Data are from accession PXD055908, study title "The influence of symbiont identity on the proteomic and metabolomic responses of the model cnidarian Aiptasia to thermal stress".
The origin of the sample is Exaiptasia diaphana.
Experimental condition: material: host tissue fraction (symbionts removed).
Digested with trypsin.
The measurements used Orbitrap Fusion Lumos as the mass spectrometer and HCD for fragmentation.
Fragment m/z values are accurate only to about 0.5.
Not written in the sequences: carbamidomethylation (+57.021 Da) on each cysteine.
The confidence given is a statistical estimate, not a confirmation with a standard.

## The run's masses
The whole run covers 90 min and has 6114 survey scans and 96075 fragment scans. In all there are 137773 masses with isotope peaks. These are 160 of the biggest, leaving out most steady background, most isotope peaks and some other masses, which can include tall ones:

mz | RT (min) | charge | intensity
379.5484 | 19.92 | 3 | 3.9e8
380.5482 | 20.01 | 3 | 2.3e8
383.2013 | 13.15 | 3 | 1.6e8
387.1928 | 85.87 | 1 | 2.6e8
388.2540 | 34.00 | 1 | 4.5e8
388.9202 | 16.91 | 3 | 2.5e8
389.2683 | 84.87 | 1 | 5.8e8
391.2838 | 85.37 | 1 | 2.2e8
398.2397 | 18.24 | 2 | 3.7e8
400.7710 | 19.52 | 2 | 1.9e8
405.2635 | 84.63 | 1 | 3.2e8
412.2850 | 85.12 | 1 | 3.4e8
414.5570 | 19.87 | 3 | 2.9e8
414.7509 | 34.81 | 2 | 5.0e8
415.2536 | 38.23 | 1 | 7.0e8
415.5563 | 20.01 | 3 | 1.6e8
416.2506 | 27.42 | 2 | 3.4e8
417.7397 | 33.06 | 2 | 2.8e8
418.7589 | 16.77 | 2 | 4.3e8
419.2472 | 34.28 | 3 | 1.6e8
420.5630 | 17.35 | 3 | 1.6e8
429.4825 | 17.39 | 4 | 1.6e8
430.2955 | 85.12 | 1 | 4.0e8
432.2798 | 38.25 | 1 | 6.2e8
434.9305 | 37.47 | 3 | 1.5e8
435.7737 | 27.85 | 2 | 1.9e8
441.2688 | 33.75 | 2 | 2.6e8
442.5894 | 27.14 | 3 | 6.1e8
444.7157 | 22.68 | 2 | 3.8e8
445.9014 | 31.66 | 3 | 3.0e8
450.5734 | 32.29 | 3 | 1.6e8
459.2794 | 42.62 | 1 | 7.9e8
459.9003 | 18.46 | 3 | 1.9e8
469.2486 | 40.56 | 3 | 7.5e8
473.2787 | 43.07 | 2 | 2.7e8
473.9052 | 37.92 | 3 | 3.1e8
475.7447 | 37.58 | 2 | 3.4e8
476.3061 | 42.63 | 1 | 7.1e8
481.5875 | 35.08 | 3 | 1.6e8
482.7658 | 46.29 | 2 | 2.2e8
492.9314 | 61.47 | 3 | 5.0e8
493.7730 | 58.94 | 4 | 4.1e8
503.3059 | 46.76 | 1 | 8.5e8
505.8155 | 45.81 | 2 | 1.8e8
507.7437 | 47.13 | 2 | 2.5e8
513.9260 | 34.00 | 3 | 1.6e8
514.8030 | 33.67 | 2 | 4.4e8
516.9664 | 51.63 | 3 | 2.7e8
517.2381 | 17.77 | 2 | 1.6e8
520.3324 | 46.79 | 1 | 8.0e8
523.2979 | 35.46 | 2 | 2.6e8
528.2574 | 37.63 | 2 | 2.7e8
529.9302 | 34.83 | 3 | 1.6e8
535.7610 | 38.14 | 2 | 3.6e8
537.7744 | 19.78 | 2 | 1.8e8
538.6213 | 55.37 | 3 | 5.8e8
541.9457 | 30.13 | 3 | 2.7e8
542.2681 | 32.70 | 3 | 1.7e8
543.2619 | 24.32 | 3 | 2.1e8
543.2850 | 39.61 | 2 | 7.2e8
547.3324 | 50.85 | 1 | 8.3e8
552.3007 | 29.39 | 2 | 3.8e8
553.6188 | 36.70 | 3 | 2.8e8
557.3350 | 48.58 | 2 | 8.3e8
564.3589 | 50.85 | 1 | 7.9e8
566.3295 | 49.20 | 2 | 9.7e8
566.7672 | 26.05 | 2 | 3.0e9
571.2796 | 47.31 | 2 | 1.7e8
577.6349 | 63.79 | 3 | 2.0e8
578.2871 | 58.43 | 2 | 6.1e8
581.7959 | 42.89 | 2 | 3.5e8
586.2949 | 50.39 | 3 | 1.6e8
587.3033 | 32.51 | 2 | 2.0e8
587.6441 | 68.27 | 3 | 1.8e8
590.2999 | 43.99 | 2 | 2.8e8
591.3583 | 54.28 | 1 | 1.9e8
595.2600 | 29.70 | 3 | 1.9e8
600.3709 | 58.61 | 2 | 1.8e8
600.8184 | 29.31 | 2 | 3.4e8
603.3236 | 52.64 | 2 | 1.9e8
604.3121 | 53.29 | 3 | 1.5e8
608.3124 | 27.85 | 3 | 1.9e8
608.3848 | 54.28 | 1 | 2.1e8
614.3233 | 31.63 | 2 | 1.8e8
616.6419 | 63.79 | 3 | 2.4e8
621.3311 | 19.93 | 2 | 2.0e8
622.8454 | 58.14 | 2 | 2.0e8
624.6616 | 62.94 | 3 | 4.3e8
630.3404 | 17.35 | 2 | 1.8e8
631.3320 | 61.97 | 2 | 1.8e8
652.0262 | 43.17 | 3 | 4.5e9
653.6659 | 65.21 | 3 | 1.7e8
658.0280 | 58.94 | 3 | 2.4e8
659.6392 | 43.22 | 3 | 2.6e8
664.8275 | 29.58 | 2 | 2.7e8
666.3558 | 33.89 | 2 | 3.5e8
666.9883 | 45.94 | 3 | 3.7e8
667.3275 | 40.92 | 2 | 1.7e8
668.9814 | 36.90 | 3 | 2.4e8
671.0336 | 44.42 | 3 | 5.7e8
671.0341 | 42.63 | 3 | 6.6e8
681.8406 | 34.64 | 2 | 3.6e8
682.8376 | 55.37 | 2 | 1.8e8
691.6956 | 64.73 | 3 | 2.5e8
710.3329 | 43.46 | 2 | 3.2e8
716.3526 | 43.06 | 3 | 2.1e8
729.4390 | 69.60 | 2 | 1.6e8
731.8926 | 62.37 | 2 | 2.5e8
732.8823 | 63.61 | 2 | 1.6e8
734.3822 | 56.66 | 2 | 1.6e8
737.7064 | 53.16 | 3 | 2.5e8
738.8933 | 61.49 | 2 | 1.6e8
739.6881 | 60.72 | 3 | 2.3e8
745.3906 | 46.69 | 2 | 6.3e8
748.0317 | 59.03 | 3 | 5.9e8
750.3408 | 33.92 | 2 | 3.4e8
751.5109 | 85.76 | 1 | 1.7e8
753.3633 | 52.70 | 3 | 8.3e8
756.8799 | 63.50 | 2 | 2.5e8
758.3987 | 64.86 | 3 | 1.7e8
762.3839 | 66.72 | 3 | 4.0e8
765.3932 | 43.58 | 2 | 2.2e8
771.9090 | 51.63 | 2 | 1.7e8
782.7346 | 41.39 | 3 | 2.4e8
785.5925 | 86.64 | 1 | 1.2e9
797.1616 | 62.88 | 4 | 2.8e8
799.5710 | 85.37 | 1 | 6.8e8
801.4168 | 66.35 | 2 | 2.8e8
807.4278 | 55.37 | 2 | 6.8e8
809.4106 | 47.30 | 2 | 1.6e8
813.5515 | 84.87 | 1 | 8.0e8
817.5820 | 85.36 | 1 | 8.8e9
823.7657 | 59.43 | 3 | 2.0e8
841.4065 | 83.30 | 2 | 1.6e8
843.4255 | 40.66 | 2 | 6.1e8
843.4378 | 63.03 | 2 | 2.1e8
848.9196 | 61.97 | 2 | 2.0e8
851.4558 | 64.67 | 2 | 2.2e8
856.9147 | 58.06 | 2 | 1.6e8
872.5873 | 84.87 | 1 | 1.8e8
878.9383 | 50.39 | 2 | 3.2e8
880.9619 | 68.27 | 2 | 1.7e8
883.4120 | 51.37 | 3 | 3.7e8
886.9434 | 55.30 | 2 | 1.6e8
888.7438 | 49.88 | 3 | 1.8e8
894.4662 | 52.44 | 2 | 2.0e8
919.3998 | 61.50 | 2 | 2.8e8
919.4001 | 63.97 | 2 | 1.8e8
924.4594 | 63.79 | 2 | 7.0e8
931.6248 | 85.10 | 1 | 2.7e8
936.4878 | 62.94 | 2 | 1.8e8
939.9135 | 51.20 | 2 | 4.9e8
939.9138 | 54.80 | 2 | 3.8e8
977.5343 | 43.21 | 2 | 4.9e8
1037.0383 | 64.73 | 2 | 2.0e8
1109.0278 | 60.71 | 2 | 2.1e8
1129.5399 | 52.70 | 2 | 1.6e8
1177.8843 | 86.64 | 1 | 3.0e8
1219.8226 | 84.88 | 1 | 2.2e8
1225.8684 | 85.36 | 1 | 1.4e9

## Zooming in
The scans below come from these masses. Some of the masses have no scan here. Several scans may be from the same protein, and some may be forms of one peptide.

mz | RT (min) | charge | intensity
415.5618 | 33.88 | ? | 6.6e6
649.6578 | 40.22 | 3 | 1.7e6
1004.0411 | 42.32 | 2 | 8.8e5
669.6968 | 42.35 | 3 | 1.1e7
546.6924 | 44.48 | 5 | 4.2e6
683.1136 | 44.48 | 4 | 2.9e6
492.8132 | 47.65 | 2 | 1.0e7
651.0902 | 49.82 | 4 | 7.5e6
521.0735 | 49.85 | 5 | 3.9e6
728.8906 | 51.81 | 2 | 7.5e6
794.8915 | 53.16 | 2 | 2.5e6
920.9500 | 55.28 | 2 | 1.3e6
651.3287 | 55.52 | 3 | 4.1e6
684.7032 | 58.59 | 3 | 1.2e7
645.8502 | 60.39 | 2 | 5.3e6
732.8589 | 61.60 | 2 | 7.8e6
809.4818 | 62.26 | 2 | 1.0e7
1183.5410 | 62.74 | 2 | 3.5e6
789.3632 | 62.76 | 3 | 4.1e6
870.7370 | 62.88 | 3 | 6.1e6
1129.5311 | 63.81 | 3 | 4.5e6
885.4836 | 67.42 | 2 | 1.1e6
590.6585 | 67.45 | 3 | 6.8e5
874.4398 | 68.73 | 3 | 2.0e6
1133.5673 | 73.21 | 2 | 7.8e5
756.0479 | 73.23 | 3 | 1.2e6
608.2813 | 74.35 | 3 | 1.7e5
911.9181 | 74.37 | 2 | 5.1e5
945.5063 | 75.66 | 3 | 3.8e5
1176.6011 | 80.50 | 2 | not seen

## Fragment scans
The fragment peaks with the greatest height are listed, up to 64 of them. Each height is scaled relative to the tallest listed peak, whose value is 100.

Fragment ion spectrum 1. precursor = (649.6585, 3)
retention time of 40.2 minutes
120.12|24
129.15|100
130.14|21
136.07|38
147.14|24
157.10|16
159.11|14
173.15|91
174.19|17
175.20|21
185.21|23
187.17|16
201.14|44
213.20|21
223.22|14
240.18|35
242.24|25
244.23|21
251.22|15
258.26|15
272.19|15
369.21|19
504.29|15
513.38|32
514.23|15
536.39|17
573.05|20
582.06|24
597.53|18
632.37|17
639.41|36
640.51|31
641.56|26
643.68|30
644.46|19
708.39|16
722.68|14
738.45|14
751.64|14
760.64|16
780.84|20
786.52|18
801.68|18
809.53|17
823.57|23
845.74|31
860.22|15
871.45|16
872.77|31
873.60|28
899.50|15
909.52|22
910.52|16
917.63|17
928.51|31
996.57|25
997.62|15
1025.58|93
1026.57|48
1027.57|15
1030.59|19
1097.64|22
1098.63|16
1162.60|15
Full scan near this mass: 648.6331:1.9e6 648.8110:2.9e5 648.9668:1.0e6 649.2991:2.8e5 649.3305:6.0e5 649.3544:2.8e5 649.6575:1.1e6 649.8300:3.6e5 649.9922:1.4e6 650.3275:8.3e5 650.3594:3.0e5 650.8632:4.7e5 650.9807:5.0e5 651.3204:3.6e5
Fragment matches: 120.12 [imm(F)], 136.07 [imm(Y)], 157.10 [y1-18], 175.20 [y1], 240.18 [b2-18], 258.26 [b2], 369.21 [b3-18], 504.29 [y4], 513.38 [y9^2], 582.06 [y10^2], 643.68 [parent-18^3], 708.39 [y6], 722.68 [b13^2 or y13-18^2], 780.84 [y14^2], 845.74 [y15^2], 871.45 [y7], 909.52 [y16^2], 928.51 [y8], 1025.58 [y9], 1026.57 [y9 iso1], 1162.60 [y10]
Top hit: EKEVDAIHPGYGFLSER (0.99)
Protein: Pyruvate carboxylase (A0A913X010)

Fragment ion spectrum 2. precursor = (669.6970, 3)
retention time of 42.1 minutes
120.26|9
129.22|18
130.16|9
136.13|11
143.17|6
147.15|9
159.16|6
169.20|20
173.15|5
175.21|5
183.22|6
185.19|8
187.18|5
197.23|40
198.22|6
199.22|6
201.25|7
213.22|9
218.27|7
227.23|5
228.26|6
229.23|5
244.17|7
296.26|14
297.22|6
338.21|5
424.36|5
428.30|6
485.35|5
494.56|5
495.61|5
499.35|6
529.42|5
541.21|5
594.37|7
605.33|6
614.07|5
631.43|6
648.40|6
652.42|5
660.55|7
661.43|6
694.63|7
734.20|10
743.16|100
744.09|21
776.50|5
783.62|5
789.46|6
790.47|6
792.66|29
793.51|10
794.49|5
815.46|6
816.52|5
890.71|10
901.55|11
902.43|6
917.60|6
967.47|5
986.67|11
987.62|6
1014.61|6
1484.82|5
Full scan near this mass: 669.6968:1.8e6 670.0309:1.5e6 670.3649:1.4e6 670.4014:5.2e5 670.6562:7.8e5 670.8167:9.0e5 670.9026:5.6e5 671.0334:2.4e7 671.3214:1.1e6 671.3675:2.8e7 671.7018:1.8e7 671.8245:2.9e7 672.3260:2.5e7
Fragment matches: 129.22 [b2 or y1-18], 147.15 [y1], 201.25 [y2-17], 218.27 [y2], 228.26 [b3], 424.36 [b5], 529.42 [y5-18], 631.43 [y6-17], 648.40 [y6], 694.63 [y13^2], 734.20 [y14-18^2], 743.16 [y14^2], 776.50 [y7], 792.66 [y15^2], 890.71 [y17^2], 986.67 [y9], 987.62 [y9 iso1], 1484.82 [y14]
Top hit: AGVPVVPGTENPIKTAEEAK (0.99)
Protein: Pyruvate carboxylase (A0A913X010)

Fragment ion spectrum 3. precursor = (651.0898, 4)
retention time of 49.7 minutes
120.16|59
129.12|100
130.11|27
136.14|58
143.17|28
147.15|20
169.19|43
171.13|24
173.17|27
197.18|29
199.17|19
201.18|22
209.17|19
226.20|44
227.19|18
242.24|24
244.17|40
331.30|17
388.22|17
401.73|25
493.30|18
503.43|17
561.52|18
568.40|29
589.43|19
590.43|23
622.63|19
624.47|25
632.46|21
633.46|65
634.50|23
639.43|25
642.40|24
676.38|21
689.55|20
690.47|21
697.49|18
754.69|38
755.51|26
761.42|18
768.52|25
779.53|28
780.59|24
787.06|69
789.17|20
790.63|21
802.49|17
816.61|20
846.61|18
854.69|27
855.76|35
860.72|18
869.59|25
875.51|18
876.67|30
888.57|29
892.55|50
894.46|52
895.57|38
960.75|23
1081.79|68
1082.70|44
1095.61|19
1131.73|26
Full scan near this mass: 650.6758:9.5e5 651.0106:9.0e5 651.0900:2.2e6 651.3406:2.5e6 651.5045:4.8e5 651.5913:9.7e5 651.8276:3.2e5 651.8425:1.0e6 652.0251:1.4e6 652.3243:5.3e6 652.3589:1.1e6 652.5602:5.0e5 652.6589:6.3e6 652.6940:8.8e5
Fragment matches: 120.16 [imm(F)], 129.12 [y1-18], 147.15 [y1], 171.13 [b3^2], 226.20 [b2-18], 244.17 [b2], 388.22 [y3], 503.43 [y4], 624.47 [b12-18^2], 632.46 [y5], 633.46 [b12^2], 754.69 [b14^2 or y20^3], 761.42 [y6-18], 779.53 [y6], 787.06 [y21^3], 789.17 [b15-18^2], 854.69 [b16^2], 894.46 [y7], 960.75 [y17^2], 1081.79 [y19^2]
Top hit: DKPVLEGRPGESLESLDFEDLKK (0.99)
Protein: Pyruvate carboxylase (A0A913X010)

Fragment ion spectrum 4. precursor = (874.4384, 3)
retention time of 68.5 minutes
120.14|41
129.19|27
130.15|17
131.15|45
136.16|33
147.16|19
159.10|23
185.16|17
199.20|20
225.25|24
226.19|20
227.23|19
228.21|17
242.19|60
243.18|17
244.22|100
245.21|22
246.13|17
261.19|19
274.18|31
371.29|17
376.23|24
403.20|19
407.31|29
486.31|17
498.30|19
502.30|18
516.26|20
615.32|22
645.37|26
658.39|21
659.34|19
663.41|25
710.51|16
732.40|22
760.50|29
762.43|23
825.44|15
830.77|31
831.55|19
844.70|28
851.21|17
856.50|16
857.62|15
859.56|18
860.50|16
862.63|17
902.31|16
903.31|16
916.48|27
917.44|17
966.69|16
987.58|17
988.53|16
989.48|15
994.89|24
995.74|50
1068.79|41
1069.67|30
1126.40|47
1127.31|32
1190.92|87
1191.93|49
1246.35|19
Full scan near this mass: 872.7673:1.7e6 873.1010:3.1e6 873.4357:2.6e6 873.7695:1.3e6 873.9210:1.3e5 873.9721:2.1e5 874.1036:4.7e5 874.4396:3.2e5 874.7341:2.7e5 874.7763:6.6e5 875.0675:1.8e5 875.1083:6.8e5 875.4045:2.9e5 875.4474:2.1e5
Fragment matches: 120.14 [imm(F)], 129.19 [y1-18], 136.16 [imm(Y)], 147.16 [y1], 225.25 [b2-17], 242.19 [b2], 244.22 [y2], 371.29 [b3], 407.31 [y3], 486.31 [b4], 502.30 [y4-18], 615.32 [b5-18], 732.40 [y7-17], 830.77 [b15^2], 844.70 [y16^2], 862.63 [y8], 902.31 [y17^2], 916.48 [b8-18], 966.69 [y18^2], 1068.79 [y20^2], 1126.40 [y21^2], 1190.92 [y22^2]
Top hit: LQEDFGEDAGIRDVDVLSAALYPK (0.99)
Protein: Pyruvate carboxylase (A0A913X010)

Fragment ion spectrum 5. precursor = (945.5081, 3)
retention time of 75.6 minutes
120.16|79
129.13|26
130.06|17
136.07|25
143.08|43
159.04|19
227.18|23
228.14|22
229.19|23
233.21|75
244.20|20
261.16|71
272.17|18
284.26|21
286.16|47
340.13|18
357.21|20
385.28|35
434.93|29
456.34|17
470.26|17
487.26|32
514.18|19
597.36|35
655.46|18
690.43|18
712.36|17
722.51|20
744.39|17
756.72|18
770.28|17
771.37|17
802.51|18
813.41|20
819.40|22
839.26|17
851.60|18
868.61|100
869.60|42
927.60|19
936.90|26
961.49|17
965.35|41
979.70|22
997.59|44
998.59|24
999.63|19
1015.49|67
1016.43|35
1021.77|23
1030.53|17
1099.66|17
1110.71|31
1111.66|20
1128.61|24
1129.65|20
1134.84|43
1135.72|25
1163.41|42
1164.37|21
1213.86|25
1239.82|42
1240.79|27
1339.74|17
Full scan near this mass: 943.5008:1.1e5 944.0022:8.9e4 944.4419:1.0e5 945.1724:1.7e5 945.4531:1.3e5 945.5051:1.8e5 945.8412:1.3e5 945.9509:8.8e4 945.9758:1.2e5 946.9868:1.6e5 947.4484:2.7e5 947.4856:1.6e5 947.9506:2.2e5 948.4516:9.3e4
Fragment matches: 120.16 [imm(F)], 129.13 [y1-18], 233.21 [a2], 244.20 [y4^2], 261.16 [b2], 357.21 [y3-17], 434.93 [y8^2], 487.26 [y4], 771.37 [y7], 851.60 [y8-17], 868.61 [y8], 869.60 [y8 iso1], 927.60 [y16-18^2], 936.90 [y16^2], 965.35 [y17^2], 979.70 [y9-18], 997.59 [y9], 998.59 [y9 iso1], 1021.77 [y18^2], 1110.71 [y10], 1111.66 [y10 iso1], 1134.84 [y20^2], 1163.41 [y21^2], 1213.86 [y22^2], 1239.82 [y11], 1240.79 [y11 iso1]
Top hit: LFFTGPEIGEEFQVEIEPGKVLNLK with an M+1 precursor (0.99)
Protein: Pyruvate carboxylase (A0A913X010)

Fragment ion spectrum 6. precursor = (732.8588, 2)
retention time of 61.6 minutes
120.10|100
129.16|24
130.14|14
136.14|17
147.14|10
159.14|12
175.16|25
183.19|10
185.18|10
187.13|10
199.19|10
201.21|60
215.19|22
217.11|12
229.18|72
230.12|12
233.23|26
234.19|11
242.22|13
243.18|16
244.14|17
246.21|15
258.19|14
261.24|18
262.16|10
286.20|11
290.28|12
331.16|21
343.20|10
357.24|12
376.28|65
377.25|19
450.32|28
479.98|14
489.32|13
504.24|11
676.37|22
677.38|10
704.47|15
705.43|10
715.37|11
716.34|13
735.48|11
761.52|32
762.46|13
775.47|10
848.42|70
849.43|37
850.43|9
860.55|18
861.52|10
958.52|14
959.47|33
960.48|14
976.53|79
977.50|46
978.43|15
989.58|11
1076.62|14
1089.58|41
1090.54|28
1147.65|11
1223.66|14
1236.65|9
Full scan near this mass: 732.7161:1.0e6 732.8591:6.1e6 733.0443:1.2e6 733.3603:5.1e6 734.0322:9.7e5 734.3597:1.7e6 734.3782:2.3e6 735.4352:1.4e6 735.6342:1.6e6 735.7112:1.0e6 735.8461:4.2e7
Fragment matches: 120.10 [imm(F)], 175.16 [y1], 201.21 [a2], 229.18 [b2], 246.21 [y2], 376.28 [b3], 377.25 [b3 iso1], 450.32 [y4], 489.32 [b4], 676.37 [y6], 677.38 [y6 iso1], 715.37 [b6-17 or y7-18], 716.34 [y7-17], 848.42 [y8], 849.43 [y8 iso1], 958.52 [y9-18], 959.47 [y9-17], 960.48 [y9-17 iso1], 976.53 [y9], 977.50 [y9 iso1], 1089.58 [y10], 1090.54 [y10 iso1], 1236.65 [y11]
Top hit: DLFLQDGPEGFAR (0.99)
Protein: Pyruvate carboxylase (A0A913X010)

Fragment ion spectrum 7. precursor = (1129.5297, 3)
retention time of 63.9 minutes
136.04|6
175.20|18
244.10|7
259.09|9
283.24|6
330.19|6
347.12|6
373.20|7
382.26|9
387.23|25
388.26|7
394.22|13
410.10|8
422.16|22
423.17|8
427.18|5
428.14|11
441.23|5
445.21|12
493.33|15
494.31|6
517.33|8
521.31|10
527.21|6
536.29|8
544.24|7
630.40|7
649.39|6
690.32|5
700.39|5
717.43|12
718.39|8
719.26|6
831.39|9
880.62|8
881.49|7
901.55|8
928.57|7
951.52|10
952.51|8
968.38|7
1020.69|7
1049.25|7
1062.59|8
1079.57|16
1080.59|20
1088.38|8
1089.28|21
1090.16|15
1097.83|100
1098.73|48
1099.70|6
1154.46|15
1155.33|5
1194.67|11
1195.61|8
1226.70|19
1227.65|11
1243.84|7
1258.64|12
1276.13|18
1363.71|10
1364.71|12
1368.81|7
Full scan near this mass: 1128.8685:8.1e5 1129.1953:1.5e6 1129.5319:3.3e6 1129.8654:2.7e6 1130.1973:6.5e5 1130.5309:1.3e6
Fragment matches: 136.04 [imm(Y)], 175.20 [y1], 259.09 [b3], 347.12 [y3], 427.18 [b5-18], 428.14 [b5-17], 445.21 [b5], 517.33 [y5], 527.21 [b6-17], 544.24 [b6], 630.40 [y6], 690.32 [b7-17], 700.39 [y7-17], 717.43 [y7], 880.62 [y8], 951.52 [y9], 1020.69 [y18^2], 1049.25 [y19^2], 1062.59 [y10-17], 1079.57 [y10], 1080.59 [b20^2], 1097.83 [y20^2], 1154.46 [y21^2 or b21^2], 1226.70 [y11], 1227.65 [y11 iso1], 1363.71 [y12]
Top hit: SGNADVYENEIPGGQYTNLHFQAYSLGLGDR with an M+1 precursor (0.75); SGNADVYENEIPGGQYTN[+0.9840]LHFQAYSLGLGDR (0.10); SGNADVYENEIPGGQYTNLHFQ[+0.9840]AYSLGLGDR (0.05); SGNADVYEN[+0.9840]EIPGGQYTNLHFQAYSLGLGDR (0.05)
Protein: Pyruvate carboxylase (A0A913X010)

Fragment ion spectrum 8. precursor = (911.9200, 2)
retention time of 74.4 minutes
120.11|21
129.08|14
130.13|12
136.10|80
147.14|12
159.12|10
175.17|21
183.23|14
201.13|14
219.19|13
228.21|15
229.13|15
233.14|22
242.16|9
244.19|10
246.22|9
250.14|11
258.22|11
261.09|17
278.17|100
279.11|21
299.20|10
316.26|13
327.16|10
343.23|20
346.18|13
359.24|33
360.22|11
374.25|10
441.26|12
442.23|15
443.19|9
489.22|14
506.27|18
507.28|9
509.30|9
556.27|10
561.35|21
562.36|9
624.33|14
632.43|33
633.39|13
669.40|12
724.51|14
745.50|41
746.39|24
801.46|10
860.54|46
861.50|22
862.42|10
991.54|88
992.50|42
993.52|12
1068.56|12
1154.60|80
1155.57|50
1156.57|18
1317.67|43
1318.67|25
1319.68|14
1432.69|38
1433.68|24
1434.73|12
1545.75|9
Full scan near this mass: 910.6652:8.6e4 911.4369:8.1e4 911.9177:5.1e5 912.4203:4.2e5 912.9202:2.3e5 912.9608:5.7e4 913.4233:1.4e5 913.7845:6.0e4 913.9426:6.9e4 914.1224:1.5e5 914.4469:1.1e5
Fragment matches: 175.17 [y1], 228.21 [y2-18], 246.22 [y2], 250.14 [a2], 261.09 [b2-17], 278.17 [b2], 359.24 [y3], 360.22 [y3 iso1], 374.25 [b3-17], 489.22 [b4-17], 506.27 [b4], 561.35 [y5], 562.36 [y5 iso1], 632.43 [y6], 633.39 [y6 iso1], 669.40 [b5], 745.50 [y7], 746.39 [y7 iso1], 860.54 [y8], 861.50 [y8 iso1], 991.54 [y9], 992.50 [y9 iso1], 1154.60 [y10], 1155.57 [y10 iso1], 1317.67 [y11], 1318.67 [y11 iso1], 1432.69 [y12], 1433.68 [y12 iso1], 1545.75 [y13]
Top hit: YNIDYYMDLASDLAR (0.99)
Protein: Pyruvate carboxylase (A0A913X010)

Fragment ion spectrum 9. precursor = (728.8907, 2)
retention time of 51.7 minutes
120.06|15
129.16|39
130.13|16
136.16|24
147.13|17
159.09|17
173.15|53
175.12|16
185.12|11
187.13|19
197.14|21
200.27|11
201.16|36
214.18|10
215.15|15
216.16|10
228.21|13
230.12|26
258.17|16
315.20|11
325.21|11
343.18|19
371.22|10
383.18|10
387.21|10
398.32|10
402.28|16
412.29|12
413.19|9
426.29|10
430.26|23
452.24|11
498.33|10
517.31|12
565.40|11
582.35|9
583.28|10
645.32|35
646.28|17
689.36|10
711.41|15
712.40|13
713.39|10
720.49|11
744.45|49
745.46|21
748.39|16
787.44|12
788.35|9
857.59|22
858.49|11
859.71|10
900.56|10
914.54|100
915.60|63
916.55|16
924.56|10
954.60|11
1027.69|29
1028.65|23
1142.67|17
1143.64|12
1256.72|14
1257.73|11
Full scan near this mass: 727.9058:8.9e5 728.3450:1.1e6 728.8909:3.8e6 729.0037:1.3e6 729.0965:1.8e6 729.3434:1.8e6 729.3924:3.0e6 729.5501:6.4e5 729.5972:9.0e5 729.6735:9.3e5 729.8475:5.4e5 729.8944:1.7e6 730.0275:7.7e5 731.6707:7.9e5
Fragment matches: 173.15 [a2], 175.12 [y1], 201.16 [b2], 315.20 [b3], 402.28 [y3], 412.29 [b4-18], 430.26 [b4], 517.31 [y4], 582.35 [b6-18], 583.28 [b6-17], 645.32 [y5], 646.28 [y5 iso1], 744.45 [y6], 745.46 [y6 iso1], 857.59 [y7], 858.49 [y7 iso1], 914.54 [y8], 915.60 [y8 iso1], 1027.69 [y9], 1028.65 [y9 iso1], 1142.67 [y10], 1143.64 [y10 iso1], 1256.72 [y11], 1257.73 [y11 iso1]
Top hit: SLNDLGLVQDNIR (0.99)
Protein: Pyruvate carboxylase (A0A913X010)

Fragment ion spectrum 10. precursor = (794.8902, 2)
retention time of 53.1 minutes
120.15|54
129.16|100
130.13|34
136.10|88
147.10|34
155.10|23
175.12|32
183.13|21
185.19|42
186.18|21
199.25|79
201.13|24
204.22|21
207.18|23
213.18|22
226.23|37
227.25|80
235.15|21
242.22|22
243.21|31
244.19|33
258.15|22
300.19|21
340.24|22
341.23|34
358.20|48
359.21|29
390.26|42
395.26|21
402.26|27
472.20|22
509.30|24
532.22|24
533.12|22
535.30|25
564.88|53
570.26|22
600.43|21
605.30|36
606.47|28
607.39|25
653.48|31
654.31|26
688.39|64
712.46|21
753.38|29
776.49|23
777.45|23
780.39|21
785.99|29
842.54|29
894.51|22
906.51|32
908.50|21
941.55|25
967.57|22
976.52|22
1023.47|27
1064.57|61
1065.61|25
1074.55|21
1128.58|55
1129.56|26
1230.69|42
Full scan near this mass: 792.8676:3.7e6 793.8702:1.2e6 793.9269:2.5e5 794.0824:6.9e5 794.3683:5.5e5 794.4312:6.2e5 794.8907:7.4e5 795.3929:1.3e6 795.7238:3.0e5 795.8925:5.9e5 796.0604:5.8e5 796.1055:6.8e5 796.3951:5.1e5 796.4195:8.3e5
Fragment matches: 120.15 [imm(F)], 129.16 [y1-18], 136.10 [imm(Y)], 147.10 [y1], 199.25 [a2], 227.25 [b2], 390.26 [b3], 395.26 [y3], 564.88 [y9^2], 600.43 [y10^2], 785.99 [parent-18^2], 976.52 [b8-18], 1128.58 [y9], 1129.56 [y9 iso1]
Top hit: LLYAPFECTVTM[+15.9949]K (0.70)
Protein: Pyruvate carboxylase (A0A913X010), if the peptide is right

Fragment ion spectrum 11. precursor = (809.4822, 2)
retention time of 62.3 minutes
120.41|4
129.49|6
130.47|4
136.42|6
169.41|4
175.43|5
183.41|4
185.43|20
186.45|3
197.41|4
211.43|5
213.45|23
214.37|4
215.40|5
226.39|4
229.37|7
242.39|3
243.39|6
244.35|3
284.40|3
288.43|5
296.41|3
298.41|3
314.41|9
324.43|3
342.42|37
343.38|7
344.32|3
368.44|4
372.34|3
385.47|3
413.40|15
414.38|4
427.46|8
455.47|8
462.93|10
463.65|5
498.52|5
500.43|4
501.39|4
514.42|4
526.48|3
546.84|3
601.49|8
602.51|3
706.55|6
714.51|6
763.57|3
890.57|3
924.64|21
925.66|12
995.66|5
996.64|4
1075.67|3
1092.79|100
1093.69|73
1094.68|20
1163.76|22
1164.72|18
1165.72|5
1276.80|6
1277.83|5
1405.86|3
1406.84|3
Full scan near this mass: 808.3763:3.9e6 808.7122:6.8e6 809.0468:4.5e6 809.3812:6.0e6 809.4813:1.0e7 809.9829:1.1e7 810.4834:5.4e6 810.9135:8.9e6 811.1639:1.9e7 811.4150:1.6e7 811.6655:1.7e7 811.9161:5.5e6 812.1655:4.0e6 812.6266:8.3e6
Fragment matches: 185.43 [a2], 213.45 [b2], 288.43 [y2], 314.41 [a3], 324.43 [b3-18], 342.42 [b3], 427.46 [a4], 455.47 [b4], 462.93 [y8^2], 514.42 [y4], 526.48 [b5], 601.49 [y5], 602.51 [y5 iso1], 714.51 [y6], 763.57 [a8], 924.64 [y8], 925.66 [y8 iso1], 995.66 [y9], 996.64 [y9 iso1], 1075.67 [y10-17], 1092.79 [y10], 1093.69 [y10 iso1], 1163.76 [y11], 1164.72 [y11 iso1], 1276.80 [y12], 1277.83 [y12 iso1], 1405.86 [y13], 1406.84 [y13 iso1]
Top hit: IVEIAPAPLISPELR (0.99)
Protein: Pyruvate carboxylase (A0A913X010)

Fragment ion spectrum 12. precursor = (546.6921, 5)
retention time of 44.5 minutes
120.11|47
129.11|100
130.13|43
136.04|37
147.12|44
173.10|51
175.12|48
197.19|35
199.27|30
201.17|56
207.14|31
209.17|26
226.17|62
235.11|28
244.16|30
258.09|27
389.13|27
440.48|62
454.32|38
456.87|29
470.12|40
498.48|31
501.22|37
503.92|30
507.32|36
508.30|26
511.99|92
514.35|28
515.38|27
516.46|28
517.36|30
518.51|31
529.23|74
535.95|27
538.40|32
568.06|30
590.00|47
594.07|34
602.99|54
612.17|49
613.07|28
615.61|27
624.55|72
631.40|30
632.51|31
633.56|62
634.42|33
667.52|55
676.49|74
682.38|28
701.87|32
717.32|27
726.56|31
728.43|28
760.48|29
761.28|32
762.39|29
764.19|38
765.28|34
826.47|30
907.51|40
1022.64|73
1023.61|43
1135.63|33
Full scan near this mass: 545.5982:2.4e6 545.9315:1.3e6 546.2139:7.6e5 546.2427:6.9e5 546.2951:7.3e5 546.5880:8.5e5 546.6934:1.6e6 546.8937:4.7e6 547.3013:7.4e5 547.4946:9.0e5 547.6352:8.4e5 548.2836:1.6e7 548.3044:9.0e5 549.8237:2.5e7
Against scan 3, this peptide measures about 128.09 Da heavier. Recurring here: scan 3's b2, b12^2 and y1. Shifted by that mass: that scan's y3 to 516.46 (y4 here), y4 to 631.40 (y5 here), y5 to 760.48 (y6 here), y6 to 907.51 (y7 here), y7 to 1022.64 (y8 here).
Fragment matches: 120.11 [imm(F)], 129.11 [y1-18], 147.12 [y1], 244.16 [b2], 440.48 [b4], 498.48 [y4-18], 516.46 [y4], 590.00 [b11^2], 631.40 [y5], 633.56 [b12^2], 682.38 [b6], 726.56 [y19^3], 760.48 [y6], 907.51 [y7], 1022.64 [y8], 1023.61 [y8 iso1], 1135.63 [y9]
Top hit: DKPVLEGRPGESLESLDFEDLKKK (0.99)
Protein: Pyruvate carboxylase (A0A913X010)

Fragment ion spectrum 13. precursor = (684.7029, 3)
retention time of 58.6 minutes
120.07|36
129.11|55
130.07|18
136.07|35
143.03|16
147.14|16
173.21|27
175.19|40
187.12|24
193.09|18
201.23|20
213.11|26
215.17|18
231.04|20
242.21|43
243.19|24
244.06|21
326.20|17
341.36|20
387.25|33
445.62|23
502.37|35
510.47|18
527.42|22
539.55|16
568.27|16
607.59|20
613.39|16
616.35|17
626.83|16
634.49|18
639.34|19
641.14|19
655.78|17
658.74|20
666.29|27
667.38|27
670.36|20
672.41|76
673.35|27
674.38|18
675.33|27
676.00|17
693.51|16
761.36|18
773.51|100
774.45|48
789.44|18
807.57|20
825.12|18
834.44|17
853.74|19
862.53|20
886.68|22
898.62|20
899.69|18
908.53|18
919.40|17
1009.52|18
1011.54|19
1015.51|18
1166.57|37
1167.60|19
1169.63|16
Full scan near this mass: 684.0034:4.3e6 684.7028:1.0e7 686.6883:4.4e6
Fragment matches: 175.19 [y1], 242.21 [b2], 341.36 [b3], 387.25 [y3], 502.37 [y4], 510.47 [b9-18^2], 672.41 [y6], 673.35 [y6 iso1], 773.51 [y7], 774.45 [y7 iso1], 789.44 [b7-18], 807.57 [b7], 886.68 [y8], 908.53 [b8], 1015.51 [y9], 1166.57 [b10], 1167.60 [b10 iso1]
Top hit: LQVEHTVTEEITGIDLVR (0.99)
Protein: Pyruvate carboxylase (A0A913X010)

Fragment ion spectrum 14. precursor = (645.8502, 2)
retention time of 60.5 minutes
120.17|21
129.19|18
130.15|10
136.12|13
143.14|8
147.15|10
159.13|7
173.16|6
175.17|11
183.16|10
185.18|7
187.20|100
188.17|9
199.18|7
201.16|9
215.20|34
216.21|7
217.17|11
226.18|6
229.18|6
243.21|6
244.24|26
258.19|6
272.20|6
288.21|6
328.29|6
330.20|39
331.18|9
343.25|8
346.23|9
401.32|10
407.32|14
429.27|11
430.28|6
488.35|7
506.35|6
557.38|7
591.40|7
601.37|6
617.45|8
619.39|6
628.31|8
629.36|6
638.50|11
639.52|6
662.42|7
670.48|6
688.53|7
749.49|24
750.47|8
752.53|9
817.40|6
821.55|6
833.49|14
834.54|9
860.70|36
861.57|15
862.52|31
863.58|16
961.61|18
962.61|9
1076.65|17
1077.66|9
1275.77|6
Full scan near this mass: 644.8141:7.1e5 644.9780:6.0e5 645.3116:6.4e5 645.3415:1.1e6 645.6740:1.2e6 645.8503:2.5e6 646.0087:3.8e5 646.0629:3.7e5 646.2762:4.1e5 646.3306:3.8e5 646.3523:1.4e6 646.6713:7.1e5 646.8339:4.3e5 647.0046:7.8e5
Compared with scan 4, the neutral mass is about 1330.61 Da lighter. Recurring here: scan 4's y1, y2, y3 and y8.
Fragment matches: 129.19 [y1-18], 136.12 [imm(Y)], 147.15 [y1], 187.20 [a2], 215.20 [b2], 226.18 [y2-18], 244.24 [y2], 330.20 [b3], 401.32 [a4], 407.32 [y3], 429.27 [b4], 591.40 [y5], 601.37 [a6], 629.36 [b6], 662.42 [y6], 749.49 [y7], 750.47 [y7 iso1], 862.52 [y8], 863.58 [y8 iso1], 961.61 [y9], 962.61 [y9 iso1], 1076.65 [y10], 1077.66 [y10 iso1]
Top hit: DVDVLSAALYPK (0.99)
Protein: Pyruvate carboxylase (A0A913X010)

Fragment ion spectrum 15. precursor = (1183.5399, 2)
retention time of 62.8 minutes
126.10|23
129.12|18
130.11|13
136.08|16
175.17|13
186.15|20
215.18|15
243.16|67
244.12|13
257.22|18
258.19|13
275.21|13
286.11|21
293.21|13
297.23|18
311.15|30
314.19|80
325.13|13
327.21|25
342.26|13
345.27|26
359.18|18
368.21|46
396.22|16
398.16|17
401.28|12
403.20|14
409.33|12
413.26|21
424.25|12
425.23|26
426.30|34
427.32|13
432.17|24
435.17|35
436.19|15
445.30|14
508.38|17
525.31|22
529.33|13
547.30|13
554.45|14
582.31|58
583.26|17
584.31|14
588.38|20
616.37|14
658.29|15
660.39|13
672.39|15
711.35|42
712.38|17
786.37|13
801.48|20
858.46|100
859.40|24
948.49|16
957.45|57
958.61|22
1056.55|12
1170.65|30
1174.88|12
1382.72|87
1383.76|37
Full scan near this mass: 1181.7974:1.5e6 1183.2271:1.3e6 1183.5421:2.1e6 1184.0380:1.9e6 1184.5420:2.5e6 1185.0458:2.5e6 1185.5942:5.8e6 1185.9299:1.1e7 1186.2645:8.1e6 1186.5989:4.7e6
Fragment matches: 129.12 [b2], 136.08 [imm(Y)], 215.18 [a3], 243.16 [b3], 257.22 [y2-18], 275.21 [y2], 286.11 [a4], 297.23 [b4-17], 314.19 [b4], 396.22 [b5-17], 413.26 [b5], 435.17 [y3], 582.31 [y4], 583.26 [y4 iso1], 616.37 [b7-17], 711.35 [y5], 712.38 [y5 iso1], 858.46 [y6], 859.40 [y6 iso1], 957.45 [y7], 958.61 [y7 iso1], 1056.55 [y8], 1170.65 [y9], 1174.88 [parent-18^2], 1382.72 [y11], 1383.76 [y11 iso1]
Top hit: GANAVGYTSYPDNVVFEFCQK (0.99)
Protein: Pyruvate carboxylase (A0A913X010)

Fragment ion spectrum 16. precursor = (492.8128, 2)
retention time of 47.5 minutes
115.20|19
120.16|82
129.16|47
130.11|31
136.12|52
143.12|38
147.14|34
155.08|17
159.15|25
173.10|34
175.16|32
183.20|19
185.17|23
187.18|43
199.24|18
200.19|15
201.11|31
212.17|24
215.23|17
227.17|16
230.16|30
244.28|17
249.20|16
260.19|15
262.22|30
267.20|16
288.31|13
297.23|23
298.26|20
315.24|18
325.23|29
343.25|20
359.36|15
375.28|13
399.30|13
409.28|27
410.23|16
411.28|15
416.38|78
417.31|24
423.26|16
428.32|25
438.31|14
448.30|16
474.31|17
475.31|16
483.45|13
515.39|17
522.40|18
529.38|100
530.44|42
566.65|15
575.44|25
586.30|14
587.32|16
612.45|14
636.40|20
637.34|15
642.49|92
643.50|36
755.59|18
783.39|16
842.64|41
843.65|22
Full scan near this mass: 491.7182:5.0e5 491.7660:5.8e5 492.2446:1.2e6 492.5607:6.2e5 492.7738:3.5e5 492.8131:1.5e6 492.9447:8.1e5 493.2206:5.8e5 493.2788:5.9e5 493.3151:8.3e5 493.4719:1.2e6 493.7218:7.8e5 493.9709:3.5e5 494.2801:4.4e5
Fragment matches: 115.20 [a2], 143.12 [b2], 175.16 [y1], 212.17 [b3-18], 230.16 [b3], 288.31 [y2], 315.24 [a4], 325.23 [b4-18], 343.25 [b4], 359.36 [y3], 399.30 [y4-17], 416.38 [y4], 417.31 [y4 iso1], 438.31 [b5-18], 529.38 [y5], 530.44 [y5 iso1], 642.49 [y6], 643.50 [y6 iso1], 755.59 [y7], 842.64 [y8], 843.65 [y8 iso1]
Top hit: AASLLIGALR (0.99)
Protein: Pyruvate carboxylase (A0A913X010)

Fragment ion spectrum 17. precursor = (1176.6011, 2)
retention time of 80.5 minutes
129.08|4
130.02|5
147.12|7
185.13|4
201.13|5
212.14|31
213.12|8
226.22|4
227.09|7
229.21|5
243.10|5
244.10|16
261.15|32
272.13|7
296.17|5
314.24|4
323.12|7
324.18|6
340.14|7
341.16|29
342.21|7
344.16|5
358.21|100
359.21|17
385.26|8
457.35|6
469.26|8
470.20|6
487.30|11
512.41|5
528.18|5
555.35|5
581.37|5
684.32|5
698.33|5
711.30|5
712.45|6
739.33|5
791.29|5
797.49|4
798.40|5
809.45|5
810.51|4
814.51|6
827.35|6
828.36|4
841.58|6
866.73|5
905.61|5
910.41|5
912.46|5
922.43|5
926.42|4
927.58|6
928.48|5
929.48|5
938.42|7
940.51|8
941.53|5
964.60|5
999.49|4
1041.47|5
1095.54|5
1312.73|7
Fragment matches: 129.08 [y1-18], 130.02 [y1-17], 147.12 [y1], 201.13 [b2], 243.10 [y2-18], 244.10 [y2-17], 261.15 [y2], 296.17 [b3-18], 314.24 [b3], 340.14 [y3-18], 341.16 [y3-17], 358.21 [y3], 359.21 [y3 iso1], 385.26 [b4], 469.26 [y4-18], 487.30 [y4], 684.32 [y6-17], 797.49 [y7-17], 814.51 [y7], 841.58 [b8], 927.58 [y8], 940.51 [b9], 941.53 [b9 iso1], 1312.73 [b13]
Top hit: ISIALNNDVEAGDLLIDVEPNQ (0.99)
Protein: Pyruvate carboxylase (A0A913X010)

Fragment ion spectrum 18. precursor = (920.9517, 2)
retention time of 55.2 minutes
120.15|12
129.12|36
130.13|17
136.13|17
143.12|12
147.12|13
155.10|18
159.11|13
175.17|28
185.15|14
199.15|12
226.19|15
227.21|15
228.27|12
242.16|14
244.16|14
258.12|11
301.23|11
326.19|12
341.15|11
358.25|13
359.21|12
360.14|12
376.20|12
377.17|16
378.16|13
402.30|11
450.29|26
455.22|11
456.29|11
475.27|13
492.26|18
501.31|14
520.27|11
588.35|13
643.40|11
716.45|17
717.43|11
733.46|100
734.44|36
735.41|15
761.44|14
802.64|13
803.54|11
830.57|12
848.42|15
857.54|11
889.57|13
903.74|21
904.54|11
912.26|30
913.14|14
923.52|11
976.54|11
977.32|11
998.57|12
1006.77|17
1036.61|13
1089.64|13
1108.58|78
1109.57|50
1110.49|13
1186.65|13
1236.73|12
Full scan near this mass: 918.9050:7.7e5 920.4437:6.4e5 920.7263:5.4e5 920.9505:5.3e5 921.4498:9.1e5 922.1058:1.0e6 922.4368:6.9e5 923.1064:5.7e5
Against scan 6, the neutral mass is about 376.19 Da heavier. Recurring here: scan 6's y1, y4, y10 and y11.
Fragment matches: 120.15 [imm(F)], 136.13 [imm(Y)], 175.17 [y1], 376.20 [y3-17], 377.17 [b3], 450.29 [y4], 475.27 [b4-17], 492.26 [b4], 588.35 [b5-17], 733.46 [y7], 734.44 [y7 iso1], 848.42 [y8 or b7-17], 912.26 [parent-18^2], 976.54 [y9 or b8-17], 1089.64 [y10], 1108.58 [b9], 1109.57 [b9 iso1], 1236.73 [y11]
Top hit: GYRDLFLQDGPEGFAR (0.99)
Protein: Pyruvate carboxylase (A0A913X010)

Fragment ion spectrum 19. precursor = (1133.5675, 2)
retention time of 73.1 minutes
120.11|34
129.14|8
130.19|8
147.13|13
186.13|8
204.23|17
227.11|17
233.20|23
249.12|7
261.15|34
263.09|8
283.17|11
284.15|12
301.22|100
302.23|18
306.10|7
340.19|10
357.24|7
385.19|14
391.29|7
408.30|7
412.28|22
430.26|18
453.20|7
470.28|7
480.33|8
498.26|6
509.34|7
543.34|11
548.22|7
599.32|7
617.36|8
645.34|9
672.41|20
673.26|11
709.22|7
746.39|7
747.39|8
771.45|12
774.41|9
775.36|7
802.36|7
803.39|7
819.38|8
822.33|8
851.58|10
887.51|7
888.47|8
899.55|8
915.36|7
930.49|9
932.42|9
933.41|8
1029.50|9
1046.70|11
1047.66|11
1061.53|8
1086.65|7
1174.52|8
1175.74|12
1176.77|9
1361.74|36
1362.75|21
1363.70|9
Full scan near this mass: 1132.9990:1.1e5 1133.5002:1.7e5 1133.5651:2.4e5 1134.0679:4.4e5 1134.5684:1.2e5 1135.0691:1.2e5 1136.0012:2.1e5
Fragment matches: 120.11 [imm(F)], 129.14 [y1-18], 147.13 [y1], 186.13 [y2-18], 204.23 [y2], 233.20 [a2], 261.15 [b2], 283.17 [y3-18], 284.15 [y3-17], 301.22 [y3], 391.29 [b3-17], 408.30 [b3], 412.28 [y4-18], 430.26 [y4], 509.34 [b4], 543.34 [y5], 548.22 [b5-18], 645.34 [b6-18], 672.41 [y6], 673.26 [y6 iso1], 771.45 [y7], 774.41 [b7-18], 802.36 [y14^2], 887.51 [b8-18], 888.47 [b8-17], 899.55 [y8], 1029.50 [y9-17], 1046.70 [y9], 1175.74 [y10], 1176.77 [y10 iso1], 1361.74 [y12], 1362.75 [y12 iso1]
Top hit: LFFTGPEIGEEFQVEIEPGK (0.99)
Protein: Pyruvate carboxylase (A0A913X010)

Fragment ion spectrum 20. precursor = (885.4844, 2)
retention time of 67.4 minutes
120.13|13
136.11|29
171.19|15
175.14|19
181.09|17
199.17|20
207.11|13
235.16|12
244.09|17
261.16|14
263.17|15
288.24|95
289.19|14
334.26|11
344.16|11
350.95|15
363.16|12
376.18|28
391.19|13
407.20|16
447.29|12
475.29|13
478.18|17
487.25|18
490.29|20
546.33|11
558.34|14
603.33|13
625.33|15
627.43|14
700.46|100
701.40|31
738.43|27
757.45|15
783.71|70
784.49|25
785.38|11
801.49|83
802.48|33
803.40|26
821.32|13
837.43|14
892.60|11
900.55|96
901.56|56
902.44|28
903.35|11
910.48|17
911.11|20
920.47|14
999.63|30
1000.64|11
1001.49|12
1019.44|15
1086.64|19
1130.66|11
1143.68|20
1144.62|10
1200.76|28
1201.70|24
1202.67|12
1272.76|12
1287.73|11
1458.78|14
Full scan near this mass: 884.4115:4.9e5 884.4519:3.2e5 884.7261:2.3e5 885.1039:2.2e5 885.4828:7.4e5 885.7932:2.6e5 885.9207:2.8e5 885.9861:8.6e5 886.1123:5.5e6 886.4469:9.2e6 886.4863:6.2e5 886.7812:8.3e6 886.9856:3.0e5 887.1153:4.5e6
Fragment matches: 136.11 [imm(Y)], 175.14 [y1], 288.24 [y2], 627.43 [y5], 783.71 [y14^2], 1130.66 [y9], 1143.68 [b11], 1144.62 [b11 iso1], 1201.70 [y10], 1202.67 [y10 iso1], 1272.76 [y11]
Top hit: GM[+15.9949]PPVAAYLNIPEIIR (0.99)
Protein: Pyruvate carboxylase (A0A913X010)

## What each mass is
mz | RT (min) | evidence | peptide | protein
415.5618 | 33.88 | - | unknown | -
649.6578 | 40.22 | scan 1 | EKEVDAIHPGYGFLSER | Pyruvate carboxylase (A0A913X010)
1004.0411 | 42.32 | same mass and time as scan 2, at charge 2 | AGVPVVPGTENPIKTAEEAK | Pyruvate carboxylase (A0A913X010)
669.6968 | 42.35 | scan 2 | AGVPVVPGTENPIKTAEEAK | Pyruvate carboxylase (A0A913X010)
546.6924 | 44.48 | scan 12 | DKPVLEGRPGESLESLDFEDLKKK | Pyruvate carboxylase (A0A913X010)
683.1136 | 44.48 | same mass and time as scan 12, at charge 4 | DKPVLEGRPGESLESLDFEDLKKK | Pyruvate carboxylase (A0A913X010)
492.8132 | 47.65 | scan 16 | AASLLIGALR | Pyruvate carboxylase (A0A913X010)
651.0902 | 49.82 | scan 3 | DKPVLEGRPGESLESLDFEDLKK | Pyruvate carboxylase (A0A913X010)
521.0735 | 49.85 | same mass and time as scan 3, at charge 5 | DKPVLEGRPGESLESLDFEDLKK | Pyruvate carboxylase (A0A913X010)
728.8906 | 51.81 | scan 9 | SLNDLGLVQDNIR | Pyruvate carboxylase (A0A913X010)
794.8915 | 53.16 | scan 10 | LLYAPFECTVTM[+15.9949]K (uncertain) | Pyruvate carboxylase (A0A913X010), if the peptide is right
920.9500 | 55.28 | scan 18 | GYRDLFLQDGPEGFAR | Pyruvate carboxylase (A0A913X010)
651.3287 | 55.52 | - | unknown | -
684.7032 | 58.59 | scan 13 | LQVEHTVTEEITGIDLVR | Pyruvate carboxylase (A0A913X010)
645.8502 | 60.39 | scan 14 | DVDVLSAALYPK | Pyruvate carboxylase (A0A913X010)
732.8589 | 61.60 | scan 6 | DLFLQDGPEGFAR | Pyruvate carboxylase (A0A913X010)
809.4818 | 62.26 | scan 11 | IVEIAPAPLISPELR | Pyruvate carboxylase (A0A913X010)
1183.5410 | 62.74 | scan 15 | GANAVGYTSYPDNVVFEFCQK | Pyruvate carboxylase (A0A913X010)
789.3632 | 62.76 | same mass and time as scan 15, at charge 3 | GANAVGYTSYPDNVVFEFCQK | Pyruvate carboxylase (A0A913X010)
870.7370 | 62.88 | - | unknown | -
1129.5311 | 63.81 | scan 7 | SGNADVYENEIPGGQYTNLHFQAYSLGLGDR with an M+1 precursor (uncertain) | Pyruvate carboxylase (A0A913X010)
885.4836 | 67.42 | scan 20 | GM[+15.9949]PPVAAYLNIPEIIR | Pyruvate carboxylase (A0A913X010)
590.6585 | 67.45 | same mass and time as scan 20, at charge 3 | GM[+15.9949]PPVAAYLNIPEIIR | Pyruvate carboxylase (A0A913X010)
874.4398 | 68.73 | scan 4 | LQEDFGEDAGIRDVDVLSAALYPK | Pyruvate carboxylase (A0A913X010)
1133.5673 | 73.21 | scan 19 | LFFTGPEIGEEFQVEIEPGK | Pyruvate carboxylase (A0A913X010)
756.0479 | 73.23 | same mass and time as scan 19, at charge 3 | LFFTGPEIGEEFQVEIEPGK | Pyruvate carboxylase (A0A913X010)
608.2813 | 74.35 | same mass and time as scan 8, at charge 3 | YNIDYYMDLASDLAR | Pyruvate carboxylase (A0A913X010)
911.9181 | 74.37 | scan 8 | YNIDYYMDLASDLAR | Pyruvate carboxylase (A0A913X010)
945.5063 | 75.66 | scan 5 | LFFTGPEIGEEFQVEIEPGKVLNLK with an M+1 precursor | Pyruvate carboxylase (A0A913X010)
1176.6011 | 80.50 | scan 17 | ISIALNNDVEAGDLLIDVEPNQ | Pyruvate carboxylase (A0A913X010)

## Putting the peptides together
- Scans 1, 2, 3, 4, 5, 6, 7, 8, 9, 11, 12, 13, 14, 15, 16, 17, 18, 19 and 20: 19 peptides of Pyruvate carboxylase (A0A913X010). These scans cover residues 101-116, 120-136, 174-193, 286-300, 341-358, 368-380, 557-572, 662-682, 735-749, 768-777, 873-903, 987-1034, 1056-1080 and 1179-1200 of its 1200 residues. Scan 10 may belong here too.